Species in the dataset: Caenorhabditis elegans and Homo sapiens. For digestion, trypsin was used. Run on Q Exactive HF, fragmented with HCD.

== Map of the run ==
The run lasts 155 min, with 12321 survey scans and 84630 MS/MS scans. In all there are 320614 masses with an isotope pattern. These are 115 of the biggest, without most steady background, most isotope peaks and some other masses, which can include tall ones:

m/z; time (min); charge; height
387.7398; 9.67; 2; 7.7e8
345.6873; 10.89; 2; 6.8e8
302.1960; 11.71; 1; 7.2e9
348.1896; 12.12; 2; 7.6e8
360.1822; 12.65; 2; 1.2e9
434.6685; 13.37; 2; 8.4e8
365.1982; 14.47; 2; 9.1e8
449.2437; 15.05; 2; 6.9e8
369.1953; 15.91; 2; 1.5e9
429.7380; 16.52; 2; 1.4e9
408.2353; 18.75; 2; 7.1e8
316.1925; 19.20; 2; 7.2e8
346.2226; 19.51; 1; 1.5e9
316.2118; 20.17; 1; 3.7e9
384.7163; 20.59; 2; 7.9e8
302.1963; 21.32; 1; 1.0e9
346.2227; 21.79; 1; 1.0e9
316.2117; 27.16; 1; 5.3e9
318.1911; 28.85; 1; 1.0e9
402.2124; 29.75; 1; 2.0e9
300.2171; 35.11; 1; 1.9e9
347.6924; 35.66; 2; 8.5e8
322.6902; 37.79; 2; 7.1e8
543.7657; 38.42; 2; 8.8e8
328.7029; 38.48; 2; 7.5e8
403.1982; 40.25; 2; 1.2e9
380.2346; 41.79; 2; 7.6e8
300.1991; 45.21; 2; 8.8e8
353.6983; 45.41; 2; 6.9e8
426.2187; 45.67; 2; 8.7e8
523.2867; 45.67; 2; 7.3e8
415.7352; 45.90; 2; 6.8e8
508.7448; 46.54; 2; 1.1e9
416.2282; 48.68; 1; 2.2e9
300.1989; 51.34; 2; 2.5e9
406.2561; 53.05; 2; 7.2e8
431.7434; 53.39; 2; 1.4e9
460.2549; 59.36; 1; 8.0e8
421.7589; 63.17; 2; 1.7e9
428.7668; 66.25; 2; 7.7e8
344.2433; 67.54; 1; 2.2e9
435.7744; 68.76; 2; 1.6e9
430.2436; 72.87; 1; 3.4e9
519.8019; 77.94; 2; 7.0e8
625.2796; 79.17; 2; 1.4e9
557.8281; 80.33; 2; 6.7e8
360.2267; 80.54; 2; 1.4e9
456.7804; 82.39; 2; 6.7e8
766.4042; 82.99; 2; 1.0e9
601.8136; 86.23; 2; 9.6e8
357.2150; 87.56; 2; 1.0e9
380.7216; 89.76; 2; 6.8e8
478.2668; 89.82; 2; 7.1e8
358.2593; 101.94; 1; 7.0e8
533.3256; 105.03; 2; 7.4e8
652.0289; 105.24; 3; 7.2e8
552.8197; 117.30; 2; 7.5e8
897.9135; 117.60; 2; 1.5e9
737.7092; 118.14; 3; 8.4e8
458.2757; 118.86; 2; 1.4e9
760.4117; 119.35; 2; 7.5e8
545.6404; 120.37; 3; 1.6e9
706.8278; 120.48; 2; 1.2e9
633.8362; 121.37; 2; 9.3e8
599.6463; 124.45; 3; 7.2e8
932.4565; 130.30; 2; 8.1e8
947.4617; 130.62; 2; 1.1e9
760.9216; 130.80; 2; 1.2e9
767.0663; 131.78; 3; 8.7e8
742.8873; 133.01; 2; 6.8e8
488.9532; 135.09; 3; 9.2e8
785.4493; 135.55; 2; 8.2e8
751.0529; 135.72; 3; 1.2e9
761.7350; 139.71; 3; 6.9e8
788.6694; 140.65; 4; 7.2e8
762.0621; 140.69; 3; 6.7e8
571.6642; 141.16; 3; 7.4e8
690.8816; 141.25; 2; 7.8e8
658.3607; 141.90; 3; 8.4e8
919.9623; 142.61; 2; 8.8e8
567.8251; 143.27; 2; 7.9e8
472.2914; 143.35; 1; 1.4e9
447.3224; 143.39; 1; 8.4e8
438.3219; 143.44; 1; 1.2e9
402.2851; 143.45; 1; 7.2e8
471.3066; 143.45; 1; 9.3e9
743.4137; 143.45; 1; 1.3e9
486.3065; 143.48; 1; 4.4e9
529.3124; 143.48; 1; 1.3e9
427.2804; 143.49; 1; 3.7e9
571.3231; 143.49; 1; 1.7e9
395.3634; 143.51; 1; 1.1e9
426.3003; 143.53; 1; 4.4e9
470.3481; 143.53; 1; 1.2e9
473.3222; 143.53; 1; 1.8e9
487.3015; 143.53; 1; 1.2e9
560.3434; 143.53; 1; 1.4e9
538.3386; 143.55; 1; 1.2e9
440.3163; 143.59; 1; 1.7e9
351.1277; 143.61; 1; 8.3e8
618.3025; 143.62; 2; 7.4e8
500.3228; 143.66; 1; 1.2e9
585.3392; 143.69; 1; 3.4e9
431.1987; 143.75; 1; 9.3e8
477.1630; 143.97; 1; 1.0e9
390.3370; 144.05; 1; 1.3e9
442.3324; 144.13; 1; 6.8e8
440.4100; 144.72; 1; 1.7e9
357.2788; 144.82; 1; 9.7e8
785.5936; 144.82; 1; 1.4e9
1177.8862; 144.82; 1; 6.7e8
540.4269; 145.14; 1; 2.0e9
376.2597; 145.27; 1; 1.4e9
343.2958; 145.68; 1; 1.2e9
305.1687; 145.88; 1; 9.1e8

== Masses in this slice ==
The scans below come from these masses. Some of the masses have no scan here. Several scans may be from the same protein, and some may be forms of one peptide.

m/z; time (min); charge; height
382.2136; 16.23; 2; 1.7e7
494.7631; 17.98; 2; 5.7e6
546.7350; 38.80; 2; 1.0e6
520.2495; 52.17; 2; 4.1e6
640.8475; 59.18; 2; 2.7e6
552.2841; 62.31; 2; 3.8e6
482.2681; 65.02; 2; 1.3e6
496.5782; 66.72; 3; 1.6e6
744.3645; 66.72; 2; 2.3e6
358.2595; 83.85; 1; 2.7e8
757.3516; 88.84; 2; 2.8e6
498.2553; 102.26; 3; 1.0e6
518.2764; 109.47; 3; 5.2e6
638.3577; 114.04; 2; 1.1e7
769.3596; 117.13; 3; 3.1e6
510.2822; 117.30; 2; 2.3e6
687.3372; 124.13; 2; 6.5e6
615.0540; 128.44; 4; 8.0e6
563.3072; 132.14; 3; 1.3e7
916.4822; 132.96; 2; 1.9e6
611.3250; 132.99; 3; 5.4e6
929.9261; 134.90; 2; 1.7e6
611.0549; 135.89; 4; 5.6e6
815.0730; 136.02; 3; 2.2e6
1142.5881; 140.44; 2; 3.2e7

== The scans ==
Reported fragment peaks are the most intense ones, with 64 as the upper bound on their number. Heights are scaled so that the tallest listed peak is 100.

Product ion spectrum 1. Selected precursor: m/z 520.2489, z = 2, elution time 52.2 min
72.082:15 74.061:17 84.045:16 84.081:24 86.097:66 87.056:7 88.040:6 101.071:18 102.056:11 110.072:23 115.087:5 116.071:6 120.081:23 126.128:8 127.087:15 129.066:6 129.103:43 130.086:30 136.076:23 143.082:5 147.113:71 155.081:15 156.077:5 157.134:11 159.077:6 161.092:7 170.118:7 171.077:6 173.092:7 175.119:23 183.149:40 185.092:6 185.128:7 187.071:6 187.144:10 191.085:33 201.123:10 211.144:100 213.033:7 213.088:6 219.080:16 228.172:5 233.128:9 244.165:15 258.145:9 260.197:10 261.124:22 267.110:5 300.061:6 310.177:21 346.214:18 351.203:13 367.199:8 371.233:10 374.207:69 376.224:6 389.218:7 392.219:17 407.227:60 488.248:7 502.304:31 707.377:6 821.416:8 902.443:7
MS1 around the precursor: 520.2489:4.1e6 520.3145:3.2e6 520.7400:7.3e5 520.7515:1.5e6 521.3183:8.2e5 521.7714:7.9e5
Sequences that fit:
1. M[Oxidation]ANANDFIK - firm
Source protein: ABC-type xenobiotic transporter (pgp-2, A0A0K3AQN5)
Annotation: 84.081 (immonium K-NH3) | 86.097 (immonium L/I) | 87.056 (immonium N) | 88.040 (immonium D) | 120.081 (immonium F) | 129.103 (y1-H2O) | 130.086 (y1-NH3) | 147.113 (y1) | 155.081 (b2-CH4SO) | 191.085 (a2) | 219.080 (b2) | 260.197 (y2) | 488.248 (precursor-CH4SO²⁺) | 707.377 (y6) | 821.416 (y7)

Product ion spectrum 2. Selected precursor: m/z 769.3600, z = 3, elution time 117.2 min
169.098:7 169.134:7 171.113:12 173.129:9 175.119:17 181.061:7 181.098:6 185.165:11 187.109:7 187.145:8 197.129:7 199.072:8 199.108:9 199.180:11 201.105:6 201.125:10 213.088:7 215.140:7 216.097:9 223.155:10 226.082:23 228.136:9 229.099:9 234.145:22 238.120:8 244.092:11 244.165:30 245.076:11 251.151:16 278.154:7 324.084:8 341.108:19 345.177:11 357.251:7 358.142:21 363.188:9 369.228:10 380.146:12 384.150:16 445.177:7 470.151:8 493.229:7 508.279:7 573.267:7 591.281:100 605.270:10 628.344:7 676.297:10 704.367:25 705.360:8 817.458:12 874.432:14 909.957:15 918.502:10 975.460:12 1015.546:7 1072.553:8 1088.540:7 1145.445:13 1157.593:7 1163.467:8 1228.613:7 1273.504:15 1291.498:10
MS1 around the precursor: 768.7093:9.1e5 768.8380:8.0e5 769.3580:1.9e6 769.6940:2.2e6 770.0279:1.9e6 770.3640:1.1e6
Sequences that fit:
1. ENDEAADRFDAGPTLLPMESK - firm
Source protein: peptidylprolyl isomerase (fkb-7, O61826)
Annotation: 171.113 (int(PT-CO)) | 181.098 (int(PT-H2O)) | 187.145 (int(TL-CO)) | 197.129 (int(TL-H2O)) | 199.108 (int(PT)) | 201.105 (int(PM-CO)) | 215.140 (int(TL)) | 216.097 (a2) | 226.082 (b2-H2O) | 229.099 (int(PM)) | 234.145 (y2) | 244.092 (b2) | 245.076 (int(DE)) | 341.108 (b3-H2O) | 345.177 (y3-H2O) | 358.142 (int(PME)) | 363.188 (y3) | 445.177 (int(PMES)) | 470.151 (b4-H2O) | 508.279 (y9²⁺) | 573.267 (y5-H2O) | 591.281 (y5) | 704.367 (y6) | 817.458 (y7) | 874.432 (y16²⁺) | 909.957 (y17²⁺) | 918.502 (y8) | 1015.546 (y9) | 1072.553 (y10) | 1145.445 (b10-H2O) | 1163.467 (b10) | 1273.504 (b12-H2O) | 1291.498 (b12)

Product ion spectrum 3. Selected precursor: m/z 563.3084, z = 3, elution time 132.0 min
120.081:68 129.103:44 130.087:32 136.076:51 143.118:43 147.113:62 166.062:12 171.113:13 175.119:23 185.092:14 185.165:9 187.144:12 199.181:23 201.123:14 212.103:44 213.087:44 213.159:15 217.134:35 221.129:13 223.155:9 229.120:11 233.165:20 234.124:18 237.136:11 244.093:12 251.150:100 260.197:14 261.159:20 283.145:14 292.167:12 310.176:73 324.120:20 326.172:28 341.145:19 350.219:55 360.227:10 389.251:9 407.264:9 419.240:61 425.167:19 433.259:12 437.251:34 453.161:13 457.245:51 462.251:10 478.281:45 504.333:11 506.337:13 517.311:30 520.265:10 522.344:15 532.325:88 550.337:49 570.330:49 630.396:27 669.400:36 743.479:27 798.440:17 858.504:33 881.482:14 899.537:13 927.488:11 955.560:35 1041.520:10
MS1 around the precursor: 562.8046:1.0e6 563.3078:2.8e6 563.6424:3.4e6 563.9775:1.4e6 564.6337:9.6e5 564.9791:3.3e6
Sequences that fit:
1. LHVSIPNEEVLFYK - firm
Source protein: Bromo domain-containing protein (pbrm-1, G5EEY5)
Annotation: 120.081 (immonium F) | 129.103 (y1-H2O) | 130.087 (y1-NH3) | 136.076 (immonium Y) | 147.113 (y1) | 185.165 (int(VL-CO)) | 201.123 (int(SI)) | 212.103 (int(PN)) | 213.159 (int(VL)) | 223.155 (a2) | 229.120 (int(EV)) | 233.165 (int(LF-CO)) | 237.136 (int(HV)) | 244.093 (int(NE)) | 251.150 (b2) | 261.159 (int(LF)) | 292.167 (y2-H2O) | 310.176 (y2) | 341.145 (int(PNE)) | 350.219 (b3) | 360.227 (int(VLF)) | 419.240 (b4-H2O) | 437.251 (b4) | 457.245 (y3) | 522.344 (a5) | 532.325 (b5-H2O) | 550.337 (b5) | 570.330 (y4) | 669.400 (y5) | 798.440 (y6) | 927.488 (y7) | 1041.520 (y8)

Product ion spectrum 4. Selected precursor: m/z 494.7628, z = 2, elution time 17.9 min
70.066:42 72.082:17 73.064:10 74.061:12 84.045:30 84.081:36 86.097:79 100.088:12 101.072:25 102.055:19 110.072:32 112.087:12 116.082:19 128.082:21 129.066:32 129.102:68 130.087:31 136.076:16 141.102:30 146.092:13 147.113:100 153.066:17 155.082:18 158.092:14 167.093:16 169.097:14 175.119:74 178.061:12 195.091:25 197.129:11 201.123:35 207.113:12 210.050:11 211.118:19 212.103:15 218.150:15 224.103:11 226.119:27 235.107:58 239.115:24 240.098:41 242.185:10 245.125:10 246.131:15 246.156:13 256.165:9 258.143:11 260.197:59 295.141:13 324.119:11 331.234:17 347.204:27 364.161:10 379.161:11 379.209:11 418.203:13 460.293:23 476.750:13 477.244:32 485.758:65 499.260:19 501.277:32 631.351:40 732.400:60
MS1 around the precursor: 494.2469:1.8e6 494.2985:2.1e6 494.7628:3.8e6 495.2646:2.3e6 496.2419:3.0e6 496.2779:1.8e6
Sequences that fit:
1. QQTGNLTAR - firm
Source protein: ABC-type xenobiotic transporter (pgp-2, A0A0K3AQN5)
Annotation: 74.061 (immonium T) | 84.045 (immonium Q-NH3) | 86.097 (immonium L/I) | 101.072 (a1) | 112.087 (immonium R-NH3) | 158.092 (y1-NH3) | 175.119 (y1) | 239.115 (b2-H2O) | 240.098 (b2-NH3) | 246.156 (y2) | 347.204 (y3) | 460.293 (y4) | 485.758 (precursor-H2O²⁺) | 631.351 (y6) | 732.400 (y7)

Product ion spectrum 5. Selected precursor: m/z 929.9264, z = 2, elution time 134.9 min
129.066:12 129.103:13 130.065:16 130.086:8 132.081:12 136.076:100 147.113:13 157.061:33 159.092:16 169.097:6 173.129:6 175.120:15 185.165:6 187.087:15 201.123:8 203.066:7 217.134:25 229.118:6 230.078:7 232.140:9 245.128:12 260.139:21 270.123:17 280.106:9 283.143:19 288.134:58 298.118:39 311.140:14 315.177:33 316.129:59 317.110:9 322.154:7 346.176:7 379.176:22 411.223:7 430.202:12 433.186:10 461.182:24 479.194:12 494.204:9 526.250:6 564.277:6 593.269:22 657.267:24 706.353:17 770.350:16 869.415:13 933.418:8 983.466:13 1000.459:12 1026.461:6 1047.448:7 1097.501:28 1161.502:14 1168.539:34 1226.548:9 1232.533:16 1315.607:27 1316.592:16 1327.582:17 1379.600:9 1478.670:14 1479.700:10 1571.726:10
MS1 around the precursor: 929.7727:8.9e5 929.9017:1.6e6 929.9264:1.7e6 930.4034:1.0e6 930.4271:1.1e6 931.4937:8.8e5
Sequences that fit:
1. TWPFTAEDEELEYTK - good
Source protein: Bromo domain-containing protein (pbrm-1, G5EEY5)
Annotation: 129.103 (y1-H2O) | 130.086 (y1-NH3) | 136.076 (immonium Y) | 147.113 (y1) | 159.092 (immonium W) | 260.139 (a2) | 270.123 (b2-H2O) | 288.134 (b2) | 346.176 (int(PFT)) | 411.223 (y3) | 1026.461 (y8) | 1226.548 (y10) | 1327.582 (y11) | 1571.726 (y13)

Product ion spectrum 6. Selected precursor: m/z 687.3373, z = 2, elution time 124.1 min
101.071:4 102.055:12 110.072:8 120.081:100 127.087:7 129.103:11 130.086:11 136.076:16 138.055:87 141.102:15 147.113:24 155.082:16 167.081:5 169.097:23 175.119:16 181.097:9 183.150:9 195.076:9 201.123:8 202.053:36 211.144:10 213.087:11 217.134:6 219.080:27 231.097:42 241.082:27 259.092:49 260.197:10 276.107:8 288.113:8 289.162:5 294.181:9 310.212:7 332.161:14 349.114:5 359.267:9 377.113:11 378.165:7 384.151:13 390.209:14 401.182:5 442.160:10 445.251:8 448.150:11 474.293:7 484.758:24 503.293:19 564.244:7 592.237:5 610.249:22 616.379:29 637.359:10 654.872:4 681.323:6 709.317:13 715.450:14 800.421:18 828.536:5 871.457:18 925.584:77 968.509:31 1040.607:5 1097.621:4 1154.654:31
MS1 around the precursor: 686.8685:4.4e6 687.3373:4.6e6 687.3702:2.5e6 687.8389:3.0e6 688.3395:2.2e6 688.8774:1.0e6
Sequences that fit:
1. EEFPAYYDVIK - firm
Source protein: Bromo domain-containing protein (pbrm-1, G5EEY5)
Annotation: 102.055 (a1) | 120.081 (immonium F) | 129.103 (y1-H2O) | 130.086 (y1-NH3) | 136.076 (immonium Y) | 147.113 (y1) | 231.097 (a2) | 241.082 (b2-H2O) | 259.092 (b2) | 260.197 (y2) | 332.161 (int(PAY)) | 359.267 (y3) | 378.165 (a3) | 442.160 (int(YYD)) | 474.293 (y4) | 484.758 (y8²⁺) | 610.249 (int(PAYYD)) | 637.359 (y5) | 709.317 (int(PAYYDV)) | 800.421 (y6) | 871.457 (y7) | 968.509 (y8)
Another precursor seems to contribute: AM[Oxidation]GGDPLVLLTNR, charge 2, m/z 686.87; its peaks: 175.119 (y1) | 219.080 (b2) | 289.162 (y2) | 390.209 (y3) | 448.150 (b5) | 503.293 (y4) | 616.379 (y5) | 715.450 (y6) | 828.536 (y7) | 925.584 (y8) | 1040.607 (y9) | 1154.654 (y11)

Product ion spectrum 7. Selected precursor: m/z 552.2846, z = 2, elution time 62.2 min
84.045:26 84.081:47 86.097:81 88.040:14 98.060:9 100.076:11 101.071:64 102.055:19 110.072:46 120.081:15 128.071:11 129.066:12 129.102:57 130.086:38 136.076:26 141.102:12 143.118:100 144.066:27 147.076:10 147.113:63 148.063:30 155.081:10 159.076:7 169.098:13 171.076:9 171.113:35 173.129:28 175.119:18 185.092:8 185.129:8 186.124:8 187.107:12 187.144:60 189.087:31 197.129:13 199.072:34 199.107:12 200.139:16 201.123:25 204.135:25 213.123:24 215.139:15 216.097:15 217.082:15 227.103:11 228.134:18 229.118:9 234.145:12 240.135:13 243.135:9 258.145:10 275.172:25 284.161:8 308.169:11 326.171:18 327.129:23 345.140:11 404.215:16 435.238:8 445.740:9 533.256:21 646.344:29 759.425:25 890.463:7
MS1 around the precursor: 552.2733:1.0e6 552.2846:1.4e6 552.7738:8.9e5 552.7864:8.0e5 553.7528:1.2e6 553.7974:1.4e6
Sequences that fit:
1. DTQLLEEAGK - firm
Source protein: ABC-type xenobiotic transporter (pgp-2, A0A0K3AQN5)
Annotation: 84.045 (immonium E-H2O) | 84.081 (immonium K-NH3) | 86.097 (immonium L/I) | 88.040 (a1) | 101.071 (immonium Q) | 102.055 (immonium E) | 129.102 (y1-H2O) | 130.086 (y1-NH3) | 147.113 (y1) | 186.124 (y2-H2O) | 187.107 (y2-NH3) | 189.087 (a2) | 199.072 (b2-H2O) | 204.135 (y2) | 217.082 (b2) | 258.145 (y3-NH3) | 275.172 (y3) | 327.129 (b3-H2O) | 345.140 (b3) | 404.215 (y4) | 435.238 (y8-H2O²⁺) | 533.256 (y5) | 646.344 (y6) | 759.425 (y7)

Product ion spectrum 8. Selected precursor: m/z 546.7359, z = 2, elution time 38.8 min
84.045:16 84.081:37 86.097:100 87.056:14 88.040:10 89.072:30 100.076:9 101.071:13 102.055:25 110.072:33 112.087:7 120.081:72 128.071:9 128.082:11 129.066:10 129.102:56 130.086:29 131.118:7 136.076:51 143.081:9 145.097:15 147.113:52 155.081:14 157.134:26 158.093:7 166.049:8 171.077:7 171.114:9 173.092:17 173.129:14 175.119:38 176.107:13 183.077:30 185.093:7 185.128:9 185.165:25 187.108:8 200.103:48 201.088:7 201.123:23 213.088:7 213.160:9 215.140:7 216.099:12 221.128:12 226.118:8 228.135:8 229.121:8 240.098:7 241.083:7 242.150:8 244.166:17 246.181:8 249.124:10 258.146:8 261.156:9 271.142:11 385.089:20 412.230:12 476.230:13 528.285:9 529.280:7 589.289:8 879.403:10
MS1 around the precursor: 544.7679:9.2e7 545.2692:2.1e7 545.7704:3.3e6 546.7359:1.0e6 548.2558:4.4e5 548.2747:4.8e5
Sequences that fit: unassigned

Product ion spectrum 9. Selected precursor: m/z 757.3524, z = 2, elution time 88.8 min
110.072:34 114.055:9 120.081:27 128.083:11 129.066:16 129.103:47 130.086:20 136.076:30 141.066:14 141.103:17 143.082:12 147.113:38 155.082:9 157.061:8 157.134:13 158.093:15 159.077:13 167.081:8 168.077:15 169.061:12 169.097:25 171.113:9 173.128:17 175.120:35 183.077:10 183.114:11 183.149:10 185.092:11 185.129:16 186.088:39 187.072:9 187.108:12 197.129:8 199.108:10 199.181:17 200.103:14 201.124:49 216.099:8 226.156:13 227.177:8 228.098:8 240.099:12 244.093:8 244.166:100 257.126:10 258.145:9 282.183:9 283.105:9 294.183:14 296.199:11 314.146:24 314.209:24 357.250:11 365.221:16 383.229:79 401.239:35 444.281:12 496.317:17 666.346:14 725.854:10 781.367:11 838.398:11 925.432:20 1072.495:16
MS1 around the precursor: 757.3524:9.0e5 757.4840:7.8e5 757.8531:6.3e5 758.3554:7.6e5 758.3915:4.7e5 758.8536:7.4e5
Sequences that fit:
1. NAQQFSGN[Deamidated]GSDIFK - firm
Source protein: Bromo domain-containing protein (pbrm-1, G5EEY5)
Annotation: 120.081 (immonium F) | 129.103 (y1-H2O) | 130.086 (y1-NH3) | 147.113 (y1) | 158.093 (a2) | 168.077 (b2-H2O) | 169.061 (b2-NH3) | 186.088 (b2) | 294.183 (y2) | 314.146 (b3) | 666.346 (y6) | 781.367 (y7) | 838.398 (y8) | 925.432 (y9) | 1072.495 (y10)

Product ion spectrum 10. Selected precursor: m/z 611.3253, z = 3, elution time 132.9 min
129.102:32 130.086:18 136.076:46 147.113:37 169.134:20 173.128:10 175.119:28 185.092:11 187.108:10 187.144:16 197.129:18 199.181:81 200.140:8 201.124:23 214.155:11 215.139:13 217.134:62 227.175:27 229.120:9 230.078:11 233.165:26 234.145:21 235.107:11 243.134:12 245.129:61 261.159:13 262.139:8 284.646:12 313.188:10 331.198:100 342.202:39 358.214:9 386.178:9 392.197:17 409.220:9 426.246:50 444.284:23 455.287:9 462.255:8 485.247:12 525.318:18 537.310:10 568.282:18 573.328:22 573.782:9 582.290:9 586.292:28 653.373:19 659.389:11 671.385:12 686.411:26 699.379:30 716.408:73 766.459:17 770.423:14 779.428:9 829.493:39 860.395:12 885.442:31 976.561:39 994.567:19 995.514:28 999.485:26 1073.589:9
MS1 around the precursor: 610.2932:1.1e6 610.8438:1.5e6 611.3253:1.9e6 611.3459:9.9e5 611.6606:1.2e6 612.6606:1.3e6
Sequences that fit:
1. DRNVTLADNFLELPSK - firm
Source protein: Bromo domain-containing protein (pbrm-1, G5EEY5)
Annotation: 129.102 (y1-H2O) | 130.086 (y1-NH3) | 147.113 (y1) | 234.145 (y2) | 284.646 (b5-H2O²⁺) | 313.188 (y3-H2O) | 331.198 (y3) | 386.178 (b3) | 444.284 (y4) | 485.247 (b4) | 568.282 (b5-H2O) | 573.328 (y5) | 573.782 (b10²⁺) | 586.292 (b5) | 671.385 (a6) | 686.411 (y6) | 699.379 (b6) | 770.423 (b7) | 885.442 (b8) | 999.485 (b9)

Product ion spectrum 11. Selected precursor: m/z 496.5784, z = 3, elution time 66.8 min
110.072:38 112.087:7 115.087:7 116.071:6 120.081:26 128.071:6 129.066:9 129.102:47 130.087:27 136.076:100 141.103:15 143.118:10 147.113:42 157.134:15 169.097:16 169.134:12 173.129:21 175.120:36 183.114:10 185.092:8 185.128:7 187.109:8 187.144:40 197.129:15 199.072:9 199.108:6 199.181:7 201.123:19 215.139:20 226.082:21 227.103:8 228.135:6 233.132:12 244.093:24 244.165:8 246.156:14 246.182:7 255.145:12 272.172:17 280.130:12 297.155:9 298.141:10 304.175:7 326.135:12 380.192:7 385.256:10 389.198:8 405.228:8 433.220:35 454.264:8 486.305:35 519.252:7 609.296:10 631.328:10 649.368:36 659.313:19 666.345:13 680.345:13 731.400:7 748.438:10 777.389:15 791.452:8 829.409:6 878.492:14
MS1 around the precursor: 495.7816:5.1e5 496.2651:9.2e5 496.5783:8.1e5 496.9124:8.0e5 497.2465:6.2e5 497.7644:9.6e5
Sequences that fit:
1. RFEPEYYEQVK - firm
Source protein: Bromo domain-containing protein (pbrm-1, G5EEY5)
Annotation: 112.087 (immonium R-NH3) | 120.081 (immonium F) | 129.102 (y1-H2O) | 130.087 (y1-NH3) | 136.076 (immonium Y) | 147.113 (y1) | 246.182 (y2) | 304.175 (b2) | 405.228 (a3) | 433.220 (b3) | 519.252 (y8-H2O²⁺) | 659.313 (b5) | 666.345 (y5) | 829.409 (y6)

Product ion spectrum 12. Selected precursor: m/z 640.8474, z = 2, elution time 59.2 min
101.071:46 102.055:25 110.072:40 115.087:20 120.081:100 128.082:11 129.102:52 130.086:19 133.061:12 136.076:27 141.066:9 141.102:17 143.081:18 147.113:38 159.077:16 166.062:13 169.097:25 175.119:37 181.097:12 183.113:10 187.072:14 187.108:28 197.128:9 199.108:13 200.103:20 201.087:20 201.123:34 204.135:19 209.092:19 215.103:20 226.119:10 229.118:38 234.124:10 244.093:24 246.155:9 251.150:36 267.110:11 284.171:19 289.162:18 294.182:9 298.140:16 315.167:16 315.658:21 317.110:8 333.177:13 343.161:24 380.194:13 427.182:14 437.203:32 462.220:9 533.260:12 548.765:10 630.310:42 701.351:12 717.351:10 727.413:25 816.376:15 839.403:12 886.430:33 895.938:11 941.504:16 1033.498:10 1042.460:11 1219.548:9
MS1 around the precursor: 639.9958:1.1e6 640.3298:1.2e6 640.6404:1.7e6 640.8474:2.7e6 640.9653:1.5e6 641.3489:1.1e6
Sequences that fit:
1. EPIDVTTIQHK - good
Source protein: Bromo domain-containing protein (pbrm-1, G5EEY5)
Annotation: 101.071 (immonium Q) | 102.055 (a1) | 110.072 (immonium H) | 129.102 (y1-H2O) | 130.086 (y1-NH3) | 147.113 (y1) | 199.108 (a2) | 209.092 (b2-H2O) | 284.171 (y2) | 437.203 (b4-H2O) | 727.413 (y6) | 941.504 (y8)

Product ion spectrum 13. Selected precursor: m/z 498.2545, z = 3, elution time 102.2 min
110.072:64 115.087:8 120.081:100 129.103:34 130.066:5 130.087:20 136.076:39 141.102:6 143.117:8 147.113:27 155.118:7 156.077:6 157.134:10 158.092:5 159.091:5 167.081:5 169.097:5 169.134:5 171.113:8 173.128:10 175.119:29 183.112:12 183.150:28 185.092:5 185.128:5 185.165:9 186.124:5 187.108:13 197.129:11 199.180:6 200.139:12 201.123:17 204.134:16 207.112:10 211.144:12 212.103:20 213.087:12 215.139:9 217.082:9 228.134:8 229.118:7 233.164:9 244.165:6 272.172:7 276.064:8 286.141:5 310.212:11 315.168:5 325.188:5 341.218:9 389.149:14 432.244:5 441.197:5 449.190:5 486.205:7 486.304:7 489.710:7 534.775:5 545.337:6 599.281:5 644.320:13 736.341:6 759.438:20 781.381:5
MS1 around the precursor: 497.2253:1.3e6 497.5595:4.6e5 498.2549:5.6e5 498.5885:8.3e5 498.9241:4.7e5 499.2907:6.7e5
Sequences that fit:
1. PLC[Carbamidomethyl]DLLHPDVEGK - firm
Source protein: UNC-45 (unc-45, G5EG62)
Annotation: 110.072 (immonium H) | 129.103 (y1-H2O) | 130.087 (y1-NH3) | 147.113 (y1) | 183.150 (a2) | 186.124 (y2-H2O) | 187.108 (y2-NH3) | 204.134 (y2) | 211.144 (b2) | 286.141 (int(VEG)) | 315.168 (y3-H2O) | 389.149 (int(LC[Carbamidomethyl]D)) | 432.244 (y4) | 441.197 (int(PDVE)) | 486.205 (b4) | 599.281 (b5) | 644.320 (y6) | 781.381 (y7)

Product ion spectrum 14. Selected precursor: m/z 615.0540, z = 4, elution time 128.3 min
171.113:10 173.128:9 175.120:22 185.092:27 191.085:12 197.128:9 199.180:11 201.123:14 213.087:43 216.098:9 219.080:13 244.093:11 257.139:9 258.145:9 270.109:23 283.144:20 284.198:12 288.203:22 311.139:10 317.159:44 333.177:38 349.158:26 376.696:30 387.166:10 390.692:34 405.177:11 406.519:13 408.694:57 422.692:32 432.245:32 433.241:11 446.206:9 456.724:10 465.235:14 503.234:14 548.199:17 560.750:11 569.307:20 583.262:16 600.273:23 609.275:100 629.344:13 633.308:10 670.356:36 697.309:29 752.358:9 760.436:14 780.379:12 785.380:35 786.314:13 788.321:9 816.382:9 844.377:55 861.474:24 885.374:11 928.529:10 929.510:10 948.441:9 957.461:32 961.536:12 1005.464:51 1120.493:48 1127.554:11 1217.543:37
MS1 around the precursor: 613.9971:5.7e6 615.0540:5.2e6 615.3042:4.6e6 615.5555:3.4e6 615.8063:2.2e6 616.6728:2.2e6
Sequences that fit:
1. M[Oxidation]ANIHNFILGLPDGYDTHVGEK - firm
Source protein: ABC-type xenobiotic transporter (pgp-2, A0A0K3AQN5)
Annotation: 171.113 (int(LG)) | 185.092 (int(PD-CO)) | 191.085 (a2) | 213.087 (int(PD)) | 219.080 (b2) | 258.145 (y2-H2O) | 270.109 (int(PDG)) | 284.198 (int(ILG)) | 333.177 (y3) | 349.158 (b6²⁺) | 406.519 (y11³⁺) | 422.692 (b7²⁺) | 432.245 (y4) | 446.206 (b4) | 503.234 (y9²⁺) | 548.199 (int(PDGYD)) | 560.750 (y10²⁺) | 569.307 (y5) | 583.262 (b5) | 600.273 (y11-H2O²⁺) | 609.275 (y11²⁺) | 633.308 (b6-CH4SO) | 670.356 (y6) | 697.309 (b6) | 780.379 (b7-CH4SO) | 785.380 (y7) | 816.382 (a7) | 844.377 (b7) | 948.441 (y8) | 957.461 (b8) | 1005.464 (y9) | 1120.493 (y10) | 1217.543 (y11)

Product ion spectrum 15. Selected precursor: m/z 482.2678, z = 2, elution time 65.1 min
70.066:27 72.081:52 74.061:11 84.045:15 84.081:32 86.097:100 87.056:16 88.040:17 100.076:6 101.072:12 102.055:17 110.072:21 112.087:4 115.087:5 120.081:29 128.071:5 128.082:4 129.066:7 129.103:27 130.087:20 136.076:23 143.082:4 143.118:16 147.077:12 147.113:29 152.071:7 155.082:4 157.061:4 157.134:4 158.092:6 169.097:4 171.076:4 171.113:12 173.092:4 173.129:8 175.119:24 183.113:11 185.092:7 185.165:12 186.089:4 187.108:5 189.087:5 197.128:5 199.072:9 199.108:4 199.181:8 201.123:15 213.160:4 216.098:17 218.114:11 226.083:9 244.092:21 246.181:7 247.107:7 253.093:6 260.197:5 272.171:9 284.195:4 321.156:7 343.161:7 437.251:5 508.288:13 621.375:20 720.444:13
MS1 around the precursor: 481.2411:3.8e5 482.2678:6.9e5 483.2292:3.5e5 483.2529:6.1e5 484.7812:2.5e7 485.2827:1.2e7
Sequences that fit:
1. NEVIAVYR - firm
Source protein: Bromo domain-containing protein (pbrm-1, G5EEY5)
Annotation: 72.081 (immonium V) | 84.045 (immonium E-H2O) | 86.097 (immonium L/I) | 87.056 (a1) | 102.055 (immonium E) | 112.087 (immonium R-NH3) | 136.076 (immonium Y) | 158.092 (y1-NH3) | 175.119 (y1) | 216.098 (a2) | 226.083 (b2-H2O) | 244.092 (b2) | 284.195 (int(VIA)) | 321.156 (y2-NH3) | 343.161 (b3) | 437.251 (y3) | 508.288 (y4) | 621.375 (y5) | 720.444 (y6)

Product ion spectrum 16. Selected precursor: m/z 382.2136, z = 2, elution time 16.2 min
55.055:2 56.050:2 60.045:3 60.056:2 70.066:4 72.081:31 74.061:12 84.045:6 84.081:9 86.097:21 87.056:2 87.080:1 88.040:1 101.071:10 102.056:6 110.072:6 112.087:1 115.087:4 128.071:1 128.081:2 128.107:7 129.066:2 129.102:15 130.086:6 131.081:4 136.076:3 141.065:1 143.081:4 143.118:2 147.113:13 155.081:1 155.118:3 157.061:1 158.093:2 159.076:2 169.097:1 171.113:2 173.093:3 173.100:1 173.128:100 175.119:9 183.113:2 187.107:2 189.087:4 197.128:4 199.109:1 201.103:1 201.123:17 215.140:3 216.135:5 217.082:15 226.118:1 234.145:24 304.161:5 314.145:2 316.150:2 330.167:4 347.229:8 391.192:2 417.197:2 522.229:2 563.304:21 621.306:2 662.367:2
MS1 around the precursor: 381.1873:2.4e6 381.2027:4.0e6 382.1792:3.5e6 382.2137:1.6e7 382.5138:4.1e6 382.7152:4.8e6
Sequences that fit:
1. TVSEISK - fair
Source protein: Splicing factor 3B subunit 3 (teg-4, O44985), if the peptide is right
Annotation: 60.045 (immonium S) | 72.081 (immonium V) | 74.061 (a1) | 84.045 (immonium E-H2O) | 84.081 (immonium K-NH3) | 86.097 (immonium L/I) | 102.056 (immonium E) | 129.102 (y1-H2O) | 130.086 (y1-NH3) | 147.113 (y1) | 169.097 (int(VS-H2O)) | 173.128 (a2) | 183.113 (b2-H2O) | 187.107 (int(VS)) | 189.087 (int(SE-CO)) | 201.123 (b2) | 216.135 (y2-H2O) | 217.082 (int(SE)) | 234.145 (y2) | 316.150 (int(VSE)) | 330.167 (int(SEI)) | 347.229 (y3) | 417.197 (b4) | 563.304 (y5) | 662.367 (y6)

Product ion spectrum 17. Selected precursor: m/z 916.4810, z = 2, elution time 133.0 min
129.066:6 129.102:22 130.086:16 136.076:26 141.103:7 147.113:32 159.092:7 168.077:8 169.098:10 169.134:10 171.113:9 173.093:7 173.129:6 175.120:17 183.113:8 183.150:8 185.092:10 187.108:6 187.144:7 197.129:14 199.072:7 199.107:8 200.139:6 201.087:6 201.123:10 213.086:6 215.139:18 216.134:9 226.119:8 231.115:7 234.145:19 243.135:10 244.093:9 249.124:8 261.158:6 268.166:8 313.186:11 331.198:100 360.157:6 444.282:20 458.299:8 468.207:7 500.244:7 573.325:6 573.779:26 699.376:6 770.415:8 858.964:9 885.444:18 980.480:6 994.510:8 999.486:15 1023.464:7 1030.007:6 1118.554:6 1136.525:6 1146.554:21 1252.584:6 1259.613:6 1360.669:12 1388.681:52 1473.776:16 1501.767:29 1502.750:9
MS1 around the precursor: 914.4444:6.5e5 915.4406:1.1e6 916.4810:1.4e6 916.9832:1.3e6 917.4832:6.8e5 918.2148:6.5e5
The same neutral mass as scan 10, in a different charge state and at about the same time. The peaks in common include scan 10's b8, b9, b10²⁺, y1, y2, y3, y4 and y5.
Sequences that fit:
1. DRNVTLADNFLELPSK - firm
Source protein: Bromo domain-containing protein (pbrm-1, G5EEY5)
Annotation: 129.102 (y1-H2O) | 130.086 (y1-NH3) | 147.113 (y1) | 173.129 (int(VT-CO)) | 183.113 (int(VT-H2O)) | 185.092 (int(PS)) | 187.144 (int(TL-CO)) | 197.129 (int(TL-H2O)) | 201.123 (int(VT)) | 215.139 (int(TL)) | 216.134 (y2-H2O) | 234.145 (y2) | 243.135 (int(LE)) | 261.158 (int(FL)) | 313.186 (y3-H2O) | 331.198 (y3) | 444.282 (y4) | 500.244 (b9²⁺) | 573.325 (y5) | 573.779 (b10²⁺) | 699.376 (b6) | 770.415 (b7) | 858.964 (y15²⁺) | 885.444 (b8) | 999.486 (b9) | 1118.554 (a10) | 1146.554 (b10) | 1388.681 (b12) | 1473.776 (a13) | 1501.767 (b13)

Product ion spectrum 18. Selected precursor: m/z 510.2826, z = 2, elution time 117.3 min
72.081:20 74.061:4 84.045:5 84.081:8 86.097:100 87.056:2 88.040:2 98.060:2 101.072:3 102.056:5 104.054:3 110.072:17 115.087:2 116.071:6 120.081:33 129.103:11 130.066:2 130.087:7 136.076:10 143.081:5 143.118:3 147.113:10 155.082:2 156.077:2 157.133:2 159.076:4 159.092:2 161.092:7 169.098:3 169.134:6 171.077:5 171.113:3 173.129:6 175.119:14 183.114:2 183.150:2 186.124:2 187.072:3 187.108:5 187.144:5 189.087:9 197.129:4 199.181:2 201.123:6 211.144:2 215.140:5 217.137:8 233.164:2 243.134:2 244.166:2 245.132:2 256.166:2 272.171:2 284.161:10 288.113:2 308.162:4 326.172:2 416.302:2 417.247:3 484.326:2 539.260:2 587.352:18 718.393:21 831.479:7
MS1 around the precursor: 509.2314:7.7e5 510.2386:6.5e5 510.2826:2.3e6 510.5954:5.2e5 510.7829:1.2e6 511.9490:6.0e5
Sequences that fit:
1. STIMGLLER - firm
Source protein: ABC-type xenobiotic transporter (pgp-2, A0A0K3AQN5)
Annotation: 74.061 (immonium T) | 84.045 (immonium E-H2O) | 86.097 (immonium L/I) | 102.056 (immonium E) | 104.054 (immonium M) | 143.118 (int(GL-CO)) | 161.092 (a2) | 171.077 (b2-H2O) | 171.113 (int(GL)) | 175.119 (y1) | 187.144 (int(TI-CO)) | 189.087 (b2) | 197.129 (int(TI-H2O)) | 215.140 (int(TI)) | 217.137 (int(IM-CO)) | 243.134 (int(LE)) | 245.132 (int(IM)) | 284.161 (b3-H2O) | 417.247 (y3) | 587.352 (y5) | 718.393 (y6) | 831.479 (y7)

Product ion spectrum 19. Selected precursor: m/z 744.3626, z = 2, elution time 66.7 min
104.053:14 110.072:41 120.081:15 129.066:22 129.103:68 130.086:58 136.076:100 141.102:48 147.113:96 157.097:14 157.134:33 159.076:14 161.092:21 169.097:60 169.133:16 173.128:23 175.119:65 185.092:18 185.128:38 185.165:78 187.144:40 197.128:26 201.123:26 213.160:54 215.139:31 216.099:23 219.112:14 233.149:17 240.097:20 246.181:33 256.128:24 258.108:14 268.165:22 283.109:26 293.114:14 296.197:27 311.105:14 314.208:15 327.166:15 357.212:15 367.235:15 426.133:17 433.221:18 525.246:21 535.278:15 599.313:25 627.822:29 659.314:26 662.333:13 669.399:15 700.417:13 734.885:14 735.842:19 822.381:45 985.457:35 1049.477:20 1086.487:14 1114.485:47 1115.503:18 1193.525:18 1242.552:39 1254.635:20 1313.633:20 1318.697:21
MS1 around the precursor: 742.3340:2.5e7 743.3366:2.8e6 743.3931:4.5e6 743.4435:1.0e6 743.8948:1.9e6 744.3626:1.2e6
The same neutral mass as scan 11, in a different charge state and at about the same time. The peaks in common include scan 11's b3, b5, y1 and y2.
Sequences that fit:
1. RFEPEYYEQVK - firm
Source protein: Bromo domain-containing protein (pbrm-1, G5EEY5)
Annotation: 120.081 (immonium F) | 129.103 (y1-H2O) | 130.086 (y1-NH3) | 136.076 (immonium Y) | 147.113 (y1) | 246.181 (y2) | 357.212 (y3-NH3) | 433.221 (b3) | 659.314 (b5) | 735.842 (precursor-NH3²⁺) | 822.381 (b6) | 1086.487 (a8) | 1114.485 (b8) | 1242.552 (b9)

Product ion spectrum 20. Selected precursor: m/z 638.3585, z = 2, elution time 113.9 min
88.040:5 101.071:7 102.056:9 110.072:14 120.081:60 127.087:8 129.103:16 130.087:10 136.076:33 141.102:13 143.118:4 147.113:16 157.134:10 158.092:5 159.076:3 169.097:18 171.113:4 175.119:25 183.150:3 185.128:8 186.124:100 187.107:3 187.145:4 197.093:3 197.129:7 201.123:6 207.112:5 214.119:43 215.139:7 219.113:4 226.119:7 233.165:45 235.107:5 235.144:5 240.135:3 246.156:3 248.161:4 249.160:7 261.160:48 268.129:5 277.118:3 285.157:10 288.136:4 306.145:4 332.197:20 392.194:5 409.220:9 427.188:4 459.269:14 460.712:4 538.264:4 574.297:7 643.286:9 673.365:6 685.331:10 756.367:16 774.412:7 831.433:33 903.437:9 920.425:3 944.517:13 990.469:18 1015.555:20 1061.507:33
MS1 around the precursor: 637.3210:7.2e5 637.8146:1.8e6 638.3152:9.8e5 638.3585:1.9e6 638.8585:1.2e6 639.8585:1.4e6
Sequences that fit:
1. FLALGTVDNAVR - firm
Source protein: Splicing factor 3B subunit 3 (teg-4, O44985)
Annotation: 88.040 (immonium D) | 120.081 (immonium F) | 158.092 (y1-NH3) | 175.119 (y1) | 233.165 (a2) | 261.160 (b2) | 332.197 (b3) | 459.269 (y4) | 574.297 (y5) | 673.365 (y6) | 774.412 (y7) | 831.433 (y8) | 944.517 (y9) | 1015.555 (y10)
Another precursor seems to contribute: NVASFAFEYAR, charge 2, m/z 637.81; its peaks: 214.119 (b2) | 246.156 (y2) | 285.157 (b3) | 409.220 (y3) | 538.264 (y4) | 685.331 (y5) | 756.367 (y6) | 903.437 (y7) | 990.469 (y8) | 1061.507 (y9)

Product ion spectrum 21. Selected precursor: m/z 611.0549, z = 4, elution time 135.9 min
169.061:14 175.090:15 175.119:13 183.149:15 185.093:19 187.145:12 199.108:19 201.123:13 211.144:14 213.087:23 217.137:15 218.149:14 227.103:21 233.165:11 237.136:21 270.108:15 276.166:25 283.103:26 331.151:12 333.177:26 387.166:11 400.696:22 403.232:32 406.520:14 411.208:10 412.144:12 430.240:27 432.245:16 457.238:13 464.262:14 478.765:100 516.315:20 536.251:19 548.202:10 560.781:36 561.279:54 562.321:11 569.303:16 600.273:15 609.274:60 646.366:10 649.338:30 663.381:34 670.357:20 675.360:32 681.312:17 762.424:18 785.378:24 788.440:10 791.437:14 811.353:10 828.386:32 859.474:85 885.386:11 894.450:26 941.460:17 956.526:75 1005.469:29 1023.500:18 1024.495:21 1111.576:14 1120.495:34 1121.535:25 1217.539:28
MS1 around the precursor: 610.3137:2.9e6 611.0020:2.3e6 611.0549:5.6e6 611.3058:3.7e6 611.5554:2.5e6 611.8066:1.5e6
Compared with scan 14, the neutral mass is about 16.00 Da lighter. Recurring here: scan 14's y5, y6, y7, y9, y10, y11, y11²⁺ and y11³⁺. Shifted by that mass: that scan's b6 to 681.312, b7 to 828.386, b8 to 941.460.
Sequences that fit:
1. MANIHNFILGLPDGYDTHVGEK - firm
Source protein: ABC-type xenobiotic transporter (pgp-2, A0A0K3AQN5)
Annotation: 175.090 (a2) | 270.108 (int(PDG)) | 333.177 (y3) | 406.520 (y11³⁺) | 432.245 (y4) | 548.202 (int(PDGYD)) | 569.303 (y5) | 600.273 (y11-H2O²⁺) | 609.274 (y11²⁺) | 670.357 (y6) | 681.312 (b6) | 785.378 (y7) | 811.353 (b7-NH3) | 828.386 (b7) | 941.460 (b8) | 1005.469 (y9) | 1111.576 (b10) | 1120.495 (y10) | 1217.539 (y11)

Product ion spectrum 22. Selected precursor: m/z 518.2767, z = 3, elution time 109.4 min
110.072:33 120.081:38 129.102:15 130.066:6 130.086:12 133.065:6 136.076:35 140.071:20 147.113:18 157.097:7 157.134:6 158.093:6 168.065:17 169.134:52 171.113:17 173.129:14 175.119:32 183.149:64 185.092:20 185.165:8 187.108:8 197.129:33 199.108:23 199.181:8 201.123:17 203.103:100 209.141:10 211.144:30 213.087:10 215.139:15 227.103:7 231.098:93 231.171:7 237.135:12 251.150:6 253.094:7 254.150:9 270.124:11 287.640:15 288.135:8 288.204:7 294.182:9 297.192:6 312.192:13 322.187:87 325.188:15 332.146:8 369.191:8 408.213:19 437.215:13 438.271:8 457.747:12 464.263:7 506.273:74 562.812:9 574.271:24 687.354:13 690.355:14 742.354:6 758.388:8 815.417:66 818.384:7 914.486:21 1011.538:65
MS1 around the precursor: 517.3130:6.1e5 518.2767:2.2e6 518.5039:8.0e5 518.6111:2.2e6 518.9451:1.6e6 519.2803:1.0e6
Sequences that fit:
1. TETPLPVGAIHDFR - firm
Source protein: Splicing factor 3B subunit 3 (teg-4, O44985)
Annotation: 110.072 (immonium H) | 120.081 (immonium F) | 129.102 (int(VG-CO)) | 157.097 (int(VG)) | 158.093 (y1-NH3) | 169.134 (int(PV-CO)) | 171.113 (int(TP-CO)) | 175.119 (y1) | 183.149 (int(PL-CO)) | 197.129 (int(PV)) | 199.108 (int(TP)) | 203.103 (a2) | 211.144 (int(PL)) | 213.087 (b2-H2O) | 231.098 (b2) | 251.150 (int(IH)) | 253.094 (int(HD)) | 254.150 (int(PVG)) | 287.640 (y4²⁺) | 294.182 (int(TPL-H2O)) | 312.192 (int(TPL)) | 322.187 (y2) | 325.188 (int(PVGA)) | 332.146 (b3) | 408.213 (y7²⁺) | 437.215 (y3) | 438.271 (int(PVGAI)) | 457.747 (y8²⁺) | 506.273 (y9²⁺) | 562.812 (y10²⁺) | 574.271 (y4) | 687.354 (y5) | 758.388 (y6) | 815.417 (y7) | 914.486 (y8) | 1011.538 (y9)

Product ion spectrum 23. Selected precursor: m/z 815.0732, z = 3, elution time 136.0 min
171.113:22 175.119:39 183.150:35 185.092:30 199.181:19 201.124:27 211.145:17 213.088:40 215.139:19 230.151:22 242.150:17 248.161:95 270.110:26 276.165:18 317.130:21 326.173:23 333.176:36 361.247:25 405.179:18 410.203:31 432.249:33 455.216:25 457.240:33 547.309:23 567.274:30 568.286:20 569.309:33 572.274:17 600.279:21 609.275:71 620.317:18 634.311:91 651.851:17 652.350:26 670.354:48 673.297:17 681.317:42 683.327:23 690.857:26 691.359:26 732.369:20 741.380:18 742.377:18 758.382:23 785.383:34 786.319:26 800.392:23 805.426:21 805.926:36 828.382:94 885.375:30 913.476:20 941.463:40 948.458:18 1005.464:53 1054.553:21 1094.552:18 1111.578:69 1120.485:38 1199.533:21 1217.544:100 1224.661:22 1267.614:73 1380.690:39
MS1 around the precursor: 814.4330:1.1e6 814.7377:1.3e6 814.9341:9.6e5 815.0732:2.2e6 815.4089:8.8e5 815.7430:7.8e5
Sequences that fit:
1. MANIHNFILGLPDGYDTHVGEK at M+2 - firm
Source protein: ABC-type xenobiotic transporter (pgp-2, A0A0K3AQN5)
Annotation: 171.113 (int(LG)) | 183.150 (int(LP-CO)) | 185.092 (int(PD-CO)) | 211.145 (int(LP)) | 213.088 (int(PD)) | 270.110 (int(PDG)) | 317.130 (b3) | 326.173 (int(LPD)) | 333.176 (y3) | 432.249 (y4) | 567.274 (b5) | 569.309 (y5) | 600.279 (y11-H2O²⁺) | 609.275 (y11²⁺) | 652.350 (y6-H2O) | 670.354 (y6) | 681.317 (b6) | 785.383 (y7) | 800.392 (a7) | 828.382 (b7) | 913.476 (a8) | 941.463 (b8) | 948.458 (y8) | 1005.464 (y9) | 1054.553 (b9) | 1094.552 (b10-NH3) | 1111.578 (b10) | 1120.485 (y10) | 1199.533 (y11-H2O) | 1217.544 (y11) | 1224.661 (b11)

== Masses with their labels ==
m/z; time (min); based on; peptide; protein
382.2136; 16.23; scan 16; TVSEISK (uncertain); teg-4, if the peptide is right
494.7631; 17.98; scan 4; QQTGNLTAR; pgp-2
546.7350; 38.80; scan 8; no label; -
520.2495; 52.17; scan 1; M[Oxidation]ANANDFIK; pgp-2
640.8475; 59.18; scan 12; EPIDVTTIQHK; pbrm-1
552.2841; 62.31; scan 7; DTQLLEEAGK; pgp-2
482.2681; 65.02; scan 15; NEVIAVYR; pbrm-1
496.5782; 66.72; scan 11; RFEPEYYEQVK; pbrm-1
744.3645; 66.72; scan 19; RFEPEYYEQVK; pbrm-1
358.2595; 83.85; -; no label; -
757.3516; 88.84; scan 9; NAQQFSGN[Deamidated]GSDIFK; pbrm-1
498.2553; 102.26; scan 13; PLC[Carbamidomethyl]DLLHPDVEGK; unc-45
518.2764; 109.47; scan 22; TETPLPVGAIHDFR; teg-4
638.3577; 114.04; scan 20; FLALGTVDNAVR; teg-4
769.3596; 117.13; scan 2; ENDEAADRFDAGPTLLPMESK; fkb-7
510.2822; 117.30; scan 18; STIMGLLER; pgp-2
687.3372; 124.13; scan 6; EEFPAYYDVIK; pbrm-1
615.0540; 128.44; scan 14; M[Oxidation]ANIHNFILGLPDGYDTHVGEK; pgp-2
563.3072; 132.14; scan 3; LHVSIPNEEVLFYK; pbrm-1
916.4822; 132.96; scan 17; DRNVTLADNFLELPSK; pbrm-1
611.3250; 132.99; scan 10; DRNVTLADNFLELPSK; pbrm-1
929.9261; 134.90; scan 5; TWPFTAEDEELEYTK; pbrm-1
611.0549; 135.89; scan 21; MANIHNFILGLPDGYDTHVGEK; pgp-2
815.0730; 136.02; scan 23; MANIHNFILGLPDGYDTHVGEK at M+2; pgp-2
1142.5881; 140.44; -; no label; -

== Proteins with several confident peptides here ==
- Scans 1, 4, 7, 14, 18, 21 and 23: 5 peptides of ABC-type xenobiotic transporter (pgp-2, A0A0K3AQN5). These scans cover residues 172-180, 513-521, 904-913, 1094-1102 and 1167-1188 of its 1296 residues.
- Scans 3, 5, 6, 9, 10, 11, 12, 15, 17 and 19: 8 peptides of Bromo domain-containing protein (pbrm-1, G5EEY5). These scans cover residues 76-97, 268-281, 359-374, 744-754, 1114-1128, 1260-1267 and 1353-1366 of its 1883 residues.
- Scans 20 and 22: 2 peptides of Splicing factor 3B subunit 3 (teg-4, O44985). These scans cover residues 604-615 and 946-959 of its 1220 residues. Scan 16 may belong here too.